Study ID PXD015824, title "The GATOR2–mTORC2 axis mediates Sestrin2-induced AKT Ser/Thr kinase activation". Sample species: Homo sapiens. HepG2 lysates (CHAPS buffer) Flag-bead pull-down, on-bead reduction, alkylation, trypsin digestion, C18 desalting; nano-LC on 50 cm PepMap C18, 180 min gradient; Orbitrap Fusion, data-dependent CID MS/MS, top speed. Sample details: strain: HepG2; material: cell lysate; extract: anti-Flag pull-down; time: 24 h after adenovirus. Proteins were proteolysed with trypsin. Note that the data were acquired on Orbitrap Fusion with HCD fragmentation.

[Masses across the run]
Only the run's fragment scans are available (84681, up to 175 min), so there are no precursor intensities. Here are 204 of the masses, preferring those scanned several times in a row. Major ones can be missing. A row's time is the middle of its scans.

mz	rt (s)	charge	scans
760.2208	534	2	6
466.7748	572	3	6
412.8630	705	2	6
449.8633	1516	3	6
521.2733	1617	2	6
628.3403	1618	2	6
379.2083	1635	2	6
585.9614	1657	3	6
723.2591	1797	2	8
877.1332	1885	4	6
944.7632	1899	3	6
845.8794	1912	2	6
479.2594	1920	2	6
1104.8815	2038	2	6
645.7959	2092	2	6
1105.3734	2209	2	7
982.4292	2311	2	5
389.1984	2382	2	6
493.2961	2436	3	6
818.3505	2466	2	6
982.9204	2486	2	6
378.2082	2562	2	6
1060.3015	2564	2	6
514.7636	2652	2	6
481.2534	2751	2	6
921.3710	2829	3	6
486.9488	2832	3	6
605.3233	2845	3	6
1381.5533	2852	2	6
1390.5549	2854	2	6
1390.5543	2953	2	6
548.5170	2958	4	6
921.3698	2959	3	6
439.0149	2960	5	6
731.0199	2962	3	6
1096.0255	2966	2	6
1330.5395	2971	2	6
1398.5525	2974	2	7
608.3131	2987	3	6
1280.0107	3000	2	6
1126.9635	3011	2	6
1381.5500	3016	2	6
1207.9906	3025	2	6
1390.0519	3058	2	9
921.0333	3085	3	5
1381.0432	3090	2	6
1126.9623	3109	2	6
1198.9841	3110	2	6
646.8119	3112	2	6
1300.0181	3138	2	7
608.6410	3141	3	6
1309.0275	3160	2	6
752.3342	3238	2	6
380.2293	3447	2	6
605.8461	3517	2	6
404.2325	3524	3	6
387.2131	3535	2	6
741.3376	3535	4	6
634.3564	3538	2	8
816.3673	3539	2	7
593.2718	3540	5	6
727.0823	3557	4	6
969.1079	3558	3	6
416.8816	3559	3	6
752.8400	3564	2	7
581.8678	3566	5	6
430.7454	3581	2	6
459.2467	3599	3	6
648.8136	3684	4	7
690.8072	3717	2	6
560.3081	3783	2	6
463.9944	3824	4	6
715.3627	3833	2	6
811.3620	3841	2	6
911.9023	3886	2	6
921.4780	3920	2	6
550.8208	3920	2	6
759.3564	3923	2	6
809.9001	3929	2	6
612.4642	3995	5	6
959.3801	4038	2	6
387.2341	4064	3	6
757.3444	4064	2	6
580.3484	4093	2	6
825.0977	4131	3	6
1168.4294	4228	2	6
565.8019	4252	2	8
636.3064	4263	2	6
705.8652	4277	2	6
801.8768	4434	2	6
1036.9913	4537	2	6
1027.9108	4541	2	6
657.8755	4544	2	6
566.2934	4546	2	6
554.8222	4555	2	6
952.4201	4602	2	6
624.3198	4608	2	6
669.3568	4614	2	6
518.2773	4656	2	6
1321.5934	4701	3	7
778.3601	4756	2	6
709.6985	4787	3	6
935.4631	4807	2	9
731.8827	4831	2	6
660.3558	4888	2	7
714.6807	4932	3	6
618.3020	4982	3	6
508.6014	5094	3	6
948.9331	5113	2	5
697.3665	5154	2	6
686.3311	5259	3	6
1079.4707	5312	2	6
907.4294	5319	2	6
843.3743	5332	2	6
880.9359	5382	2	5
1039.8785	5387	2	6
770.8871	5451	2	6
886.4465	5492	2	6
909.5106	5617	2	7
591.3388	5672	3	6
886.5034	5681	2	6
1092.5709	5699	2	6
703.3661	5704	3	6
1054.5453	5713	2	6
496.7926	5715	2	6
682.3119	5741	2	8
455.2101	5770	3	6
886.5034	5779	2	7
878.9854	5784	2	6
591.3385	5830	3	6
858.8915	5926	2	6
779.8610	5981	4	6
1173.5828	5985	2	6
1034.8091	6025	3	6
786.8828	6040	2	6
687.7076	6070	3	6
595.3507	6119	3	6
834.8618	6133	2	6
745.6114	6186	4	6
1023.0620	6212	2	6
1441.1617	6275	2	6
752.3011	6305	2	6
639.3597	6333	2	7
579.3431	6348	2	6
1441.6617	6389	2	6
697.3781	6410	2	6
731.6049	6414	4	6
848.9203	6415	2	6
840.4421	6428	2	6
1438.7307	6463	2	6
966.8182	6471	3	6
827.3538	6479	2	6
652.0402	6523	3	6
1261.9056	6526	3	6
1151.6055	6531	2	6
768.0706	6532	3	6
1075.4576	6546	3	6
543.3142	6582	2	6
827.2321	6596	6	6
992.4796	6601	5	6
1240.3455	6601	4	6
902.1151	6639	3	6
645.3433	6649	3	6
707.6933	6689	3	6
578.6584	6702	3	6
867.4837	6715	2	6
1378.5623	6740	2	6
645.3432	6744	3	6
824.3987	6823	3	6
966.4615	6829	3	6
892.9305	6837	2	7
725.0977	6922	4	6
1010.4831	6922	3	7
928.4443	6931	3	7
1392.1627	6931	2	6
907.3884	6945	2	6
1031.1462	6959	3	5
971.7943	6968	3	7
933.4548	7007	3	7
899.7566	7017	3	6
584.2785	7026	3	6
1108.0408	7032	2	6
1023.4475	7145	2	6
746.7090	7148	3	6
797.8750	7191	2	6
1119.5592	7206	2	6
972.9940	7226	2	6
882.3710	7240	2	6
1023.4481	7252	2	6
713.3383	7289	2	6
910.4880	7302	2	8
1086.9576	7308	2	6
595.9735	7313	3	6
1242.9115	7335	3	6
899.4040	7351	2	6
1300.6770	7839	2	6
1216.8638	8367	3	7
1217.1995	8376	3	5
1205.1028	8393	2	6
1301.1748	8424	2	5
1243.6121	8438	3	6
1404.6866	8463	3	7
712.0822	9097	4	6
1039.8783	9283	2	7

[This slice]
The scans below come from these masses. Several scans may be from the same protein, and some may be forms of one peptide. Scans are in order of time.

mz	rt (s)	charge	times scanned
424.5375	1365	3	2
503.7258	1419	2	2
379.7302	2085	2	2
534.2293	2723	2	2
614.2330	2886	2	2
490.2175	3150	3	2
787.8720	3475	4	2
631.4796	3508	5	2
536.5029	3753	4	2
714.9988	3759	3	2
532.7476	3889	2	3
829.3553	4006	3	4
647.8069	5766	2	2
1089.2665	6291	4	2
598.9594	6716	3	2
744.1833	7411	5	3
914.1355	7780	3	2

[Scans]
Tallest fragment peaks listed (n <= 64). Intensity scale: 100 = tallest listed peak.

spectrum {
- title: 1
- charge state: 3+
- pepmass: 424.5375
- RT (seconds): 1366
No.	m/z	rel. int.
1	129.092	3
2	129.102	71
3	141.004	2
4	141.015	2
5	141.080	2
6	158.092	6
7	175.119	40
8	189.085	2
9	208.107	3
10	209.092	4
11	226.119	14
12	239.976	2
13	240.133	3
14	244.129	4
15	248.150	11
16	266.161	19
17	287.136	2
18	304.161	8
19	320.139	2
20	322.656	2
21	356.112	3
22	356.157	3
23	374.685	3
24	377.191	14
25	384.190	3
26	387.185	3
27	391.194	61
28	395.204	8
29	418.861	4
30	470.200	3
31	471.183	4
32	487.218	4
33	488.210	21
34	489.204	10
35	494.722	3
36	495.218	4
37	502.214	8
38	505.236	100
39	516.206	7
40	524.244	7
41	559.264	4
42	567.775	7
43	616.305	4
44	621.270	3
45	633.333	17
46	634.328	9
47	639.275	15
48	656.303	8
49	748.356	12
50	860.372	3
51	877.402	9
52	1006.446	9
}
Peptide call: HKEEDKNSER (99%)
Peak labels: y(1)-NH3+ at 158.092; y(1)+ at 175.119; int. DK at 244.129; b(2)-H2O+ at 248.150; b(2)+ at 266.161; y(2)-NH3+ at 287.136; y(2)+ at 304.161; b(5)++ at 320.139; y(6)++ at 374.685; b(3)-H2O+ at 377.191; b(6)++ at 384.190; int. KEE at 387.185; y(3)+ at 391.194; b(3)+ at 395.204; prec-NH3+++ at 418.861; y(4)-H2O+ at 487.218; y(4)-NH3+ at 488.210; y(8)-H2O++ at 494.722; y(8)-NH3++ at 495.218; int. KEED at 502.214; y(4)+ at 505.236; b(4)+ at 524.244; y(9)-NH3++ at 559.264; y(9)++ at 567.775; y(5)-NH3+ at 616.305; b(5)-H2O+ at 621.270; y(5)+ at 633.333; b(5)+ at 639.275; y(6)+ at 748.356; y(7)-NH3+ at 860.372; y(7)+ at 877.402; y(8)+ at 1006.446

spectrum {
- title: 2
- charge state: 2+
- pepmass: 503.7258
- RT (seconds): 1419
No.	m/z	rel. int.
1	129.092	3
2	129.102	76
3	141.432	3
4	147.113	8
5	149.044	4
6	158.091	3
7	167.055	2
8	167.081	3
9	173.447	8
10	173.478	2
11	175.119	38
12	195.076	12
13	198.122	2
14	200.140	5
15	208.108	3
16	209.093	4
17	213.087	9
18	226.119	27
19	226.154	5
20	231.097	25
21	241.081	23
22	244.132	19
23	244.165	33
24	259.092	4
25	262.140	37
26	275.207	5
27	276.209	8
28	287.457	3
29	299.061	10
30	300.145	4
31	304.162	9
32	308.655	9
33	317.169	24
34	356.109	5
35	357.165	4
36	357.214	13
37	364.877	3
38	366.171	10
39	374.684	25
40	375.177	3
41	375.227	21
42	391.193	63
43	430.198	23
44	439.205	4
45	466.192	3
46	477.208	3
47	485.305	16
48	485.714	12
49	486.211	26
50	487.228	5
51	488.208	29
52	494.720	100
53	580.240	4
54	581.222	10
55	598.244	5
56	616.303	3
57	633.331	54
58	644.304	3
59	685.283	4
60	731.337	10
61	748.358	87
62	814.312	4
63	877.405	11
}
Relative to scan 1, this peptide measures about 265.15 Da lighter. Shared peaks include that scan's y(1)+, y(2)+, y(3)+, y(5)+, y(6)+, y(6)++ and y(7)+. Shifted by that mass: scan 1's b(4)+ to 259.092 (b(2)+ here).
Peptide call: EEDKNSER (99%)
Peak labels: y(1)-NH3+ at 158.091; y(1)+ at 175.119; a(2)+ at 231.097; b(2)-H2O+ at 241.081; b(2)+ at 259.092; y(2)+ at 304.162; y(5)-NH3++ at 308.655; y(5)++ at 317.169; b(3)-H2O+ at 356.109; y(6)-NH3++ at 366.171; y(6)++ at 374.684; y(3)+ at 391.193; y(7)-H2O++ at 430.198; y(7)++ at 439.205; y(4)-H2O+ at 487.228; y(4)-NH3+ at 488.208; prec-H2O++ at 494.720; b(5)-H2O+ at 598.244; y(5)-NH3+ at 616.303; y(5)+ at 633.331; b(6)-H2O+ at 685.283; y(6)-NH3+ at 731.337; y(6)+ at 748.358; y(7)+ at 877.405

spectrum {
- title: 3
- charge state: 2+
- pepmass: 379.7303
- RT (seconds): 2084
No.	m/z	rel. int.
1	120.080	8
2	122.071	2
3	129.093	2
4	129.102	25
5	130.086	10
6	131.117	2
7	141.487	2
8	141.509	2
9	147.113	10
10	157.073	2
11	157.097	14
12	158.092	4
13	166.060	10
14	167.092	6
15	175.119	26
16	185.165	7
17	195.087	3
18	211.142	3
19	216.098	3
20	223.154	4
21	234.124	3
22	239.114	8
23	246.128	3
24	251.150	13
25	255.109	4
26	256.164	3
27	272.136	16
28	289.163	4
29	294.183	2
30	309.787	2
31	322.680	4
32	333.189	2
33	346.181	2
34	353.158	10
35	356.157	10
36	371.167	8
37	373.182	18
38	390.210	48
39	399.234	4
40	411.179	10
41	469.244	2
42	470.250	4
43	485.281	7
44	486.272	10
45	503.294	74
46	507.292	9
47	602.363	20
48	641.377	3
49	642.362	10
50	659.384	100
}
Peptide call: VGVITNR (99%)
Peak labels: a(2)+ at 129.102; b(2)+ at 157.097; y(1)-NH3+ at 158.092; y(1)+ at 175.119; int. TN at 216.098; b(3)+ at 256.164; y(2)-NH3+ at 272.136; y(2)+ at 289.163; y(3)-NH3+ at 373.182; y(3)+ at 390.210; y(4)-H2O+ at 485.281; y(4)-NH3+ at 486.272; y(4)+ at 503.294; y(5)+ at 602.363; y(6)-H2O+ at 641.377; y(6)-NH3+ at 642.362; y(6)+ at 659.384

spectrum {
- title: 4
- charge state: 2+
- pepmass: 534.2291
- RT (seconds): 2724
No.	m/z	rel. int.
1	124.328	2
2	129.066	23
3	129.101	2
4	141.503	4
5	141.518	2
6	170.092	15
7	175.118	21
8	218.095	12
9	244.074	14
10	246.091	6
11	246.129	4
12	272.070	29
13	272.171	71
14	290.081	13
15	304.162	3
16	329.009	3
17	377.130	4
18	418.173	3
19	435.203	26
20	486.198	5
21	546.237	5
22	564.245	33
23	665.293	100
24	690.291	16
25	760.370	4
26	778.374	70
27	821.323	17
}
Peptide call: EC(cam)LTEMER (99%)
Peak labels: y(1)+ at 175.118; b(2)-H2O+ at 272.070; b(2)+ at 290.081; y(2)+ at 304.162; y(3)-NH3+ at 418.173; y(3)+ at 435.203; b(4)-H2O+ at 486.198; y(4)-H2O+ at 546.237; y(4)+ at 564.245; y(5)+ at 665.293; y(6)-H2O+ at 760.370; y(6)+ at 778.374

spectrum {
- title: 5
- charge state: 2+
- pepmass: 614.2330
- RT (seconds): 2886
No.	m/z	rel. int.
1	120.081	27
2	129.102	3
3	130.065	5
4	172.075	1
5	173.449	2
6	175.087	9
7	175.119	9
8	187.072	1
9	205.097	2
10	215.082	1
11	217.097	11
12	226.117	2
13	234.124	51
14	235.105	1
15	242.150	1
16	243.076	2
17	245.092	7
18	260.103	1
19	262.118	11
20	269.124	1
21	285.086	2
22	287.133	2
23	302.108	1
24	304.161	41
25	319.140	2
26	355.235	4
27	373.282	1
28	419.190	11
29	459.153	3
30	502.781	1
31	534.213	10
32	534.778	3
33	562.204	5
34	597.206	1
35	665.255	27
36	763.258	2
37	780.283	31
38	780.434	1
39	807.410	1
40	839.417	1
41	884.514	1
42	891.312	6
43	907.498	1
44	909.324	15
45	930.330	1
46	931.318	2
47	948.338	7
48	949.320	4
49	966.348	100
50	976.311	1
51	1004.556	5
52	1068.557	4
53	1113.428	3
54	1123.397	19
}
Peptide call: NFGEDMDDER (99%)
Peak labels: imm. F at 120.081; y(1)+ at 175.119; int. GE at 187.072; int. FG at 205.097; a(2)+ at 234.124; b(2)-NH3+ at 245.092; b(2)+ at 262.118; y(2)-NH3+ at 287.133; y(2)+ at 304.161; b(3)+ at 319.140; y(3)+ at 419.190; y(4)+ at 534.213; y(5)+ at 665.255; y(6)-NH3+ at 763.258; y(6)+ at 780.283; y(7)-H2O+ at 891.312; y(7)+ at 909.324; y(8)-H2O+ at 948.338; y(8)-NH3+ at 949.320; y(8)+ at 966.348

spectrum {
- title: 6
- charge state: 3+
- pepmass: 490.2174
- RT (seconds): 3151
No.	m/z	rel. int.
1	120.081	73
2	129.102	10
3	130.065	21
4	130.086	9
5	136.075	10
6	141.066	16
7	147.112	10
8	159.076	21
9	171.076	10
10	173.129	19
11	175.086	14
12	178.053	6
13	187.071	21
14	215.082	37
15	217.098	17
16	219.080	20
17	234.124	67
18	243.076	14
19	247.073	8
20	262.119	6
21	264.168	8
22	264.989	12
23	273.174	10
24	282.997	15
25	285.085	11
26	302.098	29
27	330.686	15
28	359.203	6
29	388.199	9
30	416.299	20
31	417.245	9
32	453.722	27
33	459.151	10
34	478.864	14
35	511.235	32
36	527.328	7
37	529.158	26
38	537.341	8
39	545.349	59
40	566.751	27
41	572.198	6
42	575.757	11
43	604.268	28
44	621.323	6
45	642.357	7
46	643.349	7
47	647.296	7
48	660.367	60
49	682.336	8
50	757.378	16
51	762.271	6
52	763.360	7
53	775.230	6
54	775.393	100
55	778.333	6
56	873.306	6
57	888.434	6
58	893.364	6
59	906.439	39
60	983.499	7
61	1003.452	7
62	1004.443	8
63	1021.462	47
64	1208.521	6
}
Against scan 5, the neutral mass is about 241.18 Da heavier. Shared peaks include scan 5's b(2)+. Moved by the same mass: scan 5's y(1)+ to 416.299 (y(3)+ here), y(3)+ to 660.367 (y(5)+ here), y(4)+ to 775.393 (y(6)+ here), y(5)+ to 906.439 (y(7)+ here), y(6)+ to 1021.462 (y(8)+ here).
Peptide call: NFGEDMDDERLK (99%)
Peak labels: imm. F at 120.081; y(1)-H2O+ at 129.102; y(1)-NH3+ at 130.086; y(1)+ at 147.112; int. GE-CO at 159.076; int. GE at 187.071; int. DM-CO at 219.080; a(2)+ at 234.124; int. DM at 247.073; b(2)+ at 262.119; y(4)-H2O++ at 264.168; y(4)++ at 273.174; int. GED at 302.098; y(5)++ at 330.686; y(6)++ at 388.199; y(3)+ at 416.299; y(7)++ at 453.722; y(8)++ at 511.235; y(4)-H2O+ at 527.328; y(9)-H2O++ at 566.751; y(9)++ at 575.757; y(10)++ at 604.268; y(5)-H2O+ at 642.357; y(5)-NH3+ at 643.349; y(5)+ at 660.367; y(6)-H2O+ at 757.378; y(6)+ at 775.393; y(7)-H2O+ at 888.434; y(7)+ at 906.439; y(8)-H2O+ at 1003.452; y(8)-NH3+ at 1004.443; y(8)+ at 1021.462

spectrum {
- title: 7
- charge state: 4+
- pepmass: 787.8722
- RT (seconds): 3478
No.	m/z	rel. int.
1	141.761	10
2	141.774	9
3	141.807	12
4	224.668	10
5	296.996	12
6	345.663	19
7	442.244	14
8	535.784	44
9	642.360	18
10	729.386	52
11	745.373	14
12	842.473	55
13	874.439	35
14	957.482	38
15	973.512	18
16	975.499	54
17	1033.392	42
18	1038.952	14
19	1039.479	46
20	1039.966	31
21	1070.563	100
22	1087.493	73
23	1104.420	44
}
Peptide call: SPHSPSPIATPPSQSSSC(cam)SDAPMLSTVHSAK (90%)
Peak labels: b(7)++ at 345.663; y(4)+ at 442.244; y(10)++ at 535.784; y(6)+ at 642.360; y(7)+ at 729.386; y(8)+ at 842.473; b(9)+ at 874.439; b(10)-H2O+ at 957.482; y(9)+ at 973.512; b(10)+ at 975.499; y(20)++ at 1038.952; b(21)++ at 1039.966; y(10)+ at 1070.563; y(21)++ at 1087.493

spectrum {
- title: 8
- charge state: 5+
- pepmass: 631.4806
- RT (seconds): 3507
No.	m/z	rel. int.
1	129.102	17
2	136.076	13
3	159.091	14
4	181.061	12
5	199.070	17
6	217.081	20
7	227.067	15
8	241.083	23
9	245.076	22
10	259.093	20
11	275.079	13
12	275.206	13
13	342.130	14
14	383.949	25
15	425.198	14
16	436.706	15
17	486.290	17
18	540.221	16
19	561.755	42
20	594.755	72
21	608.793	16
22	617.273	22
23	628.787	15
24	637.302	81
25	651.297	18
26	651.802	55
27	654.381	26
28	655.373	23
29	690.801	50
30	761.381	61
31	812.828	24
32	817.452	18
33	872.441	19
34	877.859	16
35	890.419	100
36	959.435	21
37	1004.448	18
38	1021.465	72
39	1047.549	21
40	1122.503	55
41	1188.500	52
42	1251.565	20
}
Peptide call: WTHDKYQGDGIVEDEEETMENNEEKK (99%)
Peak labels: y(1)-H2O+ at 129.102; imm. Y at 136.076; imm. W at 159.091; int. ED-CO at 217.081; int. ED-H2O at 227.067; int. EE-H2O at 241.083; int. ED at 245.076; int. EE at 259.093; y(2)+ at 275.206; b(3)+ at 425.198; y(7)-H2O++ at 436.706; b(4)+ at 540.221; y(9)++ at 561.755; b(10)++ at 594.755; y(10)-H2O++ at 617.273; b(11)++ at 651.297; y(11)++ at 690.801; y(6)+ at 761.381; y(13)++ at 812.828; y(7)+ at 890.419; b(7)+ at 959.435; y(8)-NH3+ at 1004.448; y(8)+ at 1021.465; y(9)+ at 1122.503; b(10)+ at 1188.500; y(10)+ at 1251.565

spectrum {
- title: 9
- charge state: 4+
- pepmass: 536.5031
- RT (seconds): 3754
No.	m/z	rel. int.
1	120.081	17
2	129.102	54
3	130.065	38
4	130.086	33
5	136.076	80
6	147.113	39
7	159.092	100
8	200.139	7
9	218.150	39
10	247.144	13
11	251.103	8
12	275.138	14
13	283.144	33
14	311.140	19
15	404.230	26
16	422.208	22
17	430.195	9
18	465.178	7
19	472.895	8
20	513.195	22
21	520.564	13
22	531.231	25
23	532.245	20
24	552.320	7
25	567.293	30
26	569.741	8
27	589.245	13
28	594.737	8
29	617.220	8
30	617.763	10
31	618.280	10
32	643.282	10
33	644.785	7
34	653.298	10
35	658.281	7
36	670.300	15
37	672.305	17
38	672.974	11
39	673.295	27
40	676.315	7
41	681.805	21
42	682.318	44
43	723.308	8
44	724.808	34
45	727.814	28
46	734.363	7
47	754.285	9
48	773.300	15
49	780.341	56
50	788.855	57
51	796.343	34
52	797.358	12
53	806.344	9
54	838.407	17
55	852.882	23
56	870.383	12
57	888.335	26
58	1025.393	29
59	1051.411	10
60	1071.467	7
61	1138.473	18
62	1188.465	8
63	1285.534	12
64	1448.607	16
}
Peptide call: KYFLHDDRDDGVDYWAK (99%)
Peak labels: imm. F at 120.081; y(1)-H2O+ at 129.102; y(1)-NH3+ at 130.086; imm. Y at 136.076; y(1)+ at 147.113; imm. W at 159.092; y(2)-H2O+ at 200.139; y(2)+ at 218.150; b(2)-NH3+ at 275.138; int. YF-CO at 283.144; int. YF at 311.140; y(3)+ at 404.230; b(3)-NH3+ at 422.208; int. DYW at 465.178; y(13)+++ at 531.231; prec-NH3++++ at 532.245; b(4)+ at 552.320; y(4)+ at 567.293; b(10)-NH3++ at 644.785; b(10)++ at 653.298; y(11)++ at 670.300; y(16)+++ at 672.305; b(11)-NH3++ at 673.295; b(11)++ at 681.805; y(5)+ at 682.318; y(12)++ at 727.814; b(13)-NH3++ at 780.341; b(13)++ at 788.855; y(13)++ at 796.343; y(7)+ at 838.407; y(14)++ at 852.882; b(14)++ at 870.383

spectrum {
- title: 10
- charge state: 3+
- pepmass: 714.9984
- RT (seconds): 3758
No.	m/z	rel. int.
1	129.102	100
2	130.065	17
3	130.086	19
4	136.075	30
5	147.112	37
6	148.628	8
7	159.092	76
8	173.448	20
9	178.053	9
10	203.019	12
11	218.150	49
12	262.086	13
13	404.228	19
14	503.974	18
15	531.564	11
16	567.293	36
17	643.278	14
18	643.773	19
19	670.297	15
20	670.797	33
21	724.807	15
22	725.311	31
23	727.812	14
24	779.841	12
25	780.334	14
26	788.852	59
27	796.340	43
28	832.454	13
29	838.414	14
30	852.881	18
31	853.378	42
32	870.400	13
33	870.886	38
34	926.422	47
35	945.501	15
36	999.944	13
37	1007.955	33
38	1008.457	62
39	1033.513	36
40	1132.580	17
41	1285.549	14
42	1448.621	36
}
The same neutral mass as scan 9, in a different charge state and at about the same time. The peaks in common include that scan's y(2)+, y(3)+, y(4)+, y(7)+, y(11)++, y(12)++, y(13)++ and y(14)++.
Peptide call: KYFLHDDRDDGVDYWAK (99%)
Peak labels: y(1)-H2O+ at 129.102; y(1)-NH3+ at 130.086; imm. Y at 136.075; y(1)+ at 147.112; imm. W at 159.092; y(2)+ at 218.150; y(3)+ at 404.228; y(4)+ at 567.293; y(11)++ at 670.297; y(12)++ at 727.812; b(13)-H2O++ at 779.841; b(13)-NH3++ at 780.334; b(13)++ at 788.852; y(13)++ at 796.340; y(7)+ at 838.414; y(14)++ at 852.881; y(15)++ at 926.422; y(16)++ at 1007.955; y(16)++ 13C at 1008.457

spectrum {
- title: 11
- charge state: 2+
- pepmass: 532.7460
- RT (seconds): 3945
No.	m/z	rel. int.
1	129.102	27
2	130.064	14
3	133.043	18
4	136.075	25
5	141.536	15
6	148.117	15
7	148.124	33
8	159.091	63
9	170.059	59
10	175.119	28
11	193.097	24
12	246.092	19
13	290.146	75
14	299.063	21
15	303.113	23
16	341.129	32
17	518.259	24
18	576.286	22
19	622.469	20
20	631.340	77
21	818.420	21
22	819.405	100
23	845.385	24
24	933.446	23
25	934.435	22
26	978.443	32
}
Peptide call: MNGMLLN(deam)DR (99%)
Peak labels: y(1)+ at 175.119; b(2)+ at 246.092; y(2)+ at 290.146; b(3)+ at 303.113; y(4)+ at 518.259; y(5)+ at 631.340; y(7)+ at 819.405; y(8)+ at 933.446

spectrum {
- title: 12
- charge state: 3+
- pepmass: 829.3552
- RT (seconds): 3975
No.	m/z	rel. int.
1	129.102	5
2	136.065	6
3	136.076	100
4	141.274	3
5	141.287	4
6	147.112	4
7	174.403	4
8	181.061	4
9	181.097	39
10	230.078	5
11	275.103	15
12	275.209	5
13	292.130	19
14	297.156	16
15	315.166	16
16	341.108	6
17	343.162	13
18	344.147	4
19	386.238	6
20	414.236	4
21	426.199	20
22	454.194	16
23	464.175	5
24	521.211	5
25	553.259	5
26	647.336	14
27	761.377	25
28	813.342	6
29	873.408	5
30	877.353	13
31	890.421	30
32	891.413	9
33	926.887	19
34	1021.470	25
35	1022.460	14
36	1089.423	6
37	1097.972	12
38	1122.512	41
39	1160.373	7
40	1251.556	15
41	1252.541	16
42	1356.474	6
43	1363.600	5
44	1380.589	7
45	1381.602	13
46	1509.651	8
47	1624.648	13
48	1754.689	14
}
Relative to scan 8, this peptide measures about 667.32 Da lighter. Recurring here: that scan's y(2)+, y(6)+, y(7)+, y(8)+, y(9)+ and y(10)+.
Peptide call: YQGDGIVEDEEETMENNEEKK (99%)
Peak labels: y(1)-H2O+ at 129.102; imm. Y at 136.076; y(1)+ at 147.112; int. GDG at 230.078; b(2)-NH3+ at 275.103; y(2)+ at 275.209; b(2)+ at 292.130; y(5)-H2O++ at 315.166; int. GDGI at 343.162; int. VED at 344.147; y(3)-H2O+ at 386.238; b(4)+ at 464.175; y(5)+ at 647.336; y(6)+ at 761.377; y(7)-NH3+ at 873.408; y(14)++ at 877.353; y(7)+ at 890.421; y(15)++ at 926.887; y(8)+ at 1021.470; b(10)-NH3+ at 1089.423; y(19)++ at 1097.972; y(9)+ at 1122.512; y(10)+ at 1251.556; y(11)+ at 1380.589; y(12)+ at 1509.651; y(13)+ at 1624.648

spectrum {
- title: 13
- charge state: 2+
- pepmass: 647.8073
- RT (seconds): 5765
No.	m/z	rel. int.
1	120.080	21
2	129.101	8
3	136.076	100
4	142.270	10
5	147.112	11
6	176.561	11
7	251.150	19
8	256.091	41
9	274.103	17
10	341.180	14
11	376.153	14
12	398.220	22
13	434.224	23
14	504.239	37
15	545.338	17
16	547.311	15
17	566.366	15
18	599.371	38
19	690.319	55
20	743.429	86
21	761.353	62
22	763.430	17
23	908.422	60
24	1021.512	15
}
Peptide call: DGTLFAWGNGEK (99%)
Peak labels: imm. F at 120.080; y(1)-H2O+ at 129.101; y(1)+ at 147.112; b(3)-H2O+ at 256.091; b(3)+ at 274.103; y(5)+ at 504.239; y(6)+ at 690.319; y(7)+ at 761.353; y(8)+ at 908.422; y(9)+ at 1021.512

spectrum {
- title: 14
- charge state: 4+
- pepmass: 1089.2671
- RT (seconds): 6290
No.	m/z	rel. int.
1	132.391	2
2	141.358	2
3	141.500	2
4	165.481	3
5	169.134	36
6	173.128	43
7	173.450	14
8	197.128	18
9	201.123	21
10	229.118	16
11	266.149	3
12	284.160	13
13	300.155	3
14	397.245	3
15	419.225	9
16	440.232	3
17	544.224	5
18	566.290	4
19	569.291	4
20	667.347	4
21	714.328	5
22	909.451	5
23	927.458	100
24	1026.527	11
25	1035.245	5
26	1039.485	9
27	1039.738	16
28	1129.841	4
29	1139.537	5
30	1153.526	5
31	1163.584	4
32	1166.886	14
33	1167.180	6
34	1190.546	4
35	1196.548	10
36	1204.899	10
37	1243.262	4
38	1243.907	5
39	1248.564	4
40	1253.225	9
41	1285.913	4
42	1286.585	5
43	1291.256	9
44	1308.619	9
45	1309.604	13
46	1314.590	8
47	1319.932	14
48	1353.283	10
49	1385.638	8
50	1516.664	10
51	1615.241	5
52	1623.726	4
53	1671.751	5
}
Peptide call: not identified

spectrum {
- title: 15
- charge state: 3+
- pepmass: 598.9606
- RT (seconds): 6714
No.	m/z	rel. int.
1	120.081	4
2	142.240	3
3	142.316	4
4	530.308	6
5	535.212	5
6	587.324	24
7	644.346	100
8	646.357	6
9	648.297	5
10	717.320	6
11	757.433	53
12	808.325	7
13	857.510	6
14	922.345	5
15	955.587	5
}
Peptide call: FDTGNLC(cam)MVIGGANLGR (90%)
Peak labels: imm. F at 120.081; y(5)+ at 530.308; b(5)+ at 535.212; y(6)+ at 587.324; y(7)+ at 644.346; b(6)+ at 648.297; y(8)+ at 757.433; b(7)+ at 808.325; b(8)-NH3+ at 922.345

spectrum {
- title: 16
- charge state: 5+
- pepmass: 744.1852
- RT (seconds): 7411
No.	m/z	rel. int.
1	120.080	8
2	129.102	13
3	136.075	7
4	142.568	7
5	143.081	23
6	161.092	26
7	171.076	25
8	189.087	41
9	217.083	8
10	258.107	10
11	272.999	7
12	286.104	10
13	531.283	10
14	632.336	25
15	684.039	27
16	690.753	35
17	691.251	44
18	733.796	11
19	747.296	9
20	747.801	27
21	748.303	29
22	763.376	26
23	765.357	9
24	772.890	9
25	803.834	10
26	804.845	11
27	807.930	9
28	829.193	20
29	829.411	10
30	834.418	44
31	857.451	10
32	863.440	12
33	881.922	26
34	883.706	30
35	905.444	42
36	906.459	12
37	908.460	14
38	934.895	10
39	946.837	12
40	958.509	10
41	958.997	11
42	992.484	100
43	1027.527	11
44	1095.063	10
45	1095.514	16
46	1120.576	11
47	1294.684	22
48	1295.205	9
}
Peptide call: STSESFIQHIVSLVHHVKEQYFKSAAMTLNER (90%)
Peak labels: imm. F at 120.080; imm. Y at 136.075; int. AA at 143.081; a(2)+ at 161.092; b(2)-H2O+ at 171.076; b(2)+ at 189.087; int. SE at 217.083; b(3)-H2O+ at 258.107; y(4)+ at 531.283; y(5)+ at 632.336; y(6)+ at 763.376; y(7)+ at 834.418; y(8)+ at 905.444; y(15)++ at 908.460; y(9)+ at 992.484; y(18)++ at 1095.063; y(10)+ at 1120.576

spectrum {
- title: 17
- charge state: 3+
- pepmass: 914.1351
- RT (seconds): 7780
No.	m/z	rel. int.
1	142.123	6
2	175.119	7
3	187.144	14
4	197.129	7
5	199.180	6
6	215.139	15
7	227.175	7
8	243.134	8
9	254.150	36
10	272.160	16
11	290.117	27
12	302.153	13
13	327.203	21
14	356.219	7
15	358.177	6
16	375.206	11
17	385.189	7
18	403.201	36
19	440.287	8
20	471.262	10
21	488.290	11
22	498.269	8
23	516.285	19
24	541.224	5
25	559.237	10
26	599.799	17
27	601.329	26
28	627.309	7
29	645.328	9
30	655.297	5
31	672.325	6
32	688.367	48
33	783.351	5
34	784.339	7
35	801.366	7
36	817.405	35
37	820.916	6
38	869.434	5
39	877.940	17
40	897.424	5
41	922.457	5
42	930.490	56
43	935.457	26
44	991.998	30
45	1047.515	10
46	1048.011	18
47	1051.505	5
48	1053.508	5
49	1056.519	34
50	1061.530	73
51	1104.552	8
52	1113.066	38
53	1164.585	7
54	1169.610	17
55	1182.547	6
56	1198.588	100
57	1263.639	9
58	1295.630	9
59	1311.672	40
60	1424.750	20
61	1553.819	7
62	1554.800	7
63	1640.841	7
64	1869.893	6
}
Peptide call: ITGMLLEIDNSELLHMLESPESLR (99%)
Peak labels: y(1)+ at 175.119; a(2)+ at 187.144; b(2)-H2O+ at 197.129; int. LL-CO at 199.180; b(2)+ at 215.139; int. LL at 227.175; int. LE at 243.134; b(3)-H2O+ at 254.150; b(3)+ at 272.160; int. TGM at 290.117; int. GML at 302.153; int. LLE at 356.219; a(4)+ at 375.206; b(4)-H2O+ at 385.189; b(4)+ at 403.201; a(5)+ at 488.290; b(5)-H2O+ at 498.269; b(5)+ at 516.285; y(10)++ at 599.799; y(5)+ at 601.329; y(6)+ at 688.367; y(7)+ at 817.405; y(14)++ at 820.916; y(15)-NH3++ at 869.434; y(15)++ at 877.940; y(8)+ at 930.490; y(16)++ at 935.457; y(17)++ at 991.998; y(18)-H2O++ at 1047.515; y(18)-NH3++ at 1048.011; y(18)++ at 1056.519; y(9)+ at 1061.530; y(19)-NH3++ at 1104.552; y(19)++ at 1113.066; y(20)++ at 1169.610; y(10)+ at 1198.588; y(22)++ at 1263.639; y(11)+ at 1311.672; y(12)+ at 1424.750; y(14)+ at 1640.841; y(16)+ at 1869.893

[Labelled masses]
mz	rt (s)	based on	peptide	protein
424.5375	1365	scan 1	HKEEDKNSER	BCLAF1
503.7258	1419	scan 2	EEDKNSER	BCLAF1
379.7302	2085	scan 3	VGVITNR	RPS4Y1 (or a close relative)
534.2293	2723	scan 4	EC(cam)LTEMER	GID8
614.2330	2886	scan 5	NFGEDMDDER	PABPC1 (or a close relative)
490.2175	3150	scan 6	NFGEDMDDERLK	PABPC1 (or a close relative)
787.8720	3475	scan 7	SPHSPSPIATPPSQSSSC(cam)SDAPMLSTVHSAK	BCLAF1
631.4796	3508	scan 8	WTHDKYQGDGIVEDEEETMENNEEKK	BCLAF1
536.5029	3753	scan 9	KYFLHDDRDDGVDYWAK	BCLAF1
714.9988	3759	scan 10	KYFLHDDRDDGVDYWAK	BCLAF1
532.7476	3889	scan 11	MNGMLLN(deam)DR	PABPC1 (or a close relative)
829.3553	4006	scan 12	YQGDGIVEDEEETMENNEEKK	BCLAF1
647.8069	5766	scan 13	DGTLFAWGNGEK	EIF2A
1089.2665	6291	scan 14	no label	-
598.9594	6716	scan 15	FDTGNLC(cam)MVIGGANLGR	RPS4Y1
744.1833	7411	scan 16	STSESFIQHIVSLVHHVKEQYFKSAAMTLNER	BCLAF1
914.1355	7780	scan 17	ITGMLLEIDNSELLHMLESPESLR	PABPC1 (or a close relative)

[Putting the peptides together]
- Scans 1, 2, 7, 8, 9, 10, 12 and 16: 7 peptides of Bcl-2-associated transcription factor 1 (BCLAF1, Q9NYF8). These scans cover residues 225-255, 478-487, 600-631, 845-861 and 887-912 of its 920 residues.
- Scans 3 and 15: 2 peptides of Small ribosomal subunit protein eS4, Y isoform 1 (RPS4Y1, P22090). These scans cover residues 175-198 of its 263 residues. 1 of the peptides could also come from a close relative.
- Scans 5, 6, 11 and 17: 4 peptides of Polyadenylate-binding protein 1 (PABPC1, P11940). These scans cover residues 158-166, 197-208 and 581-604 of its 636 residues. Each could also come from a close relative.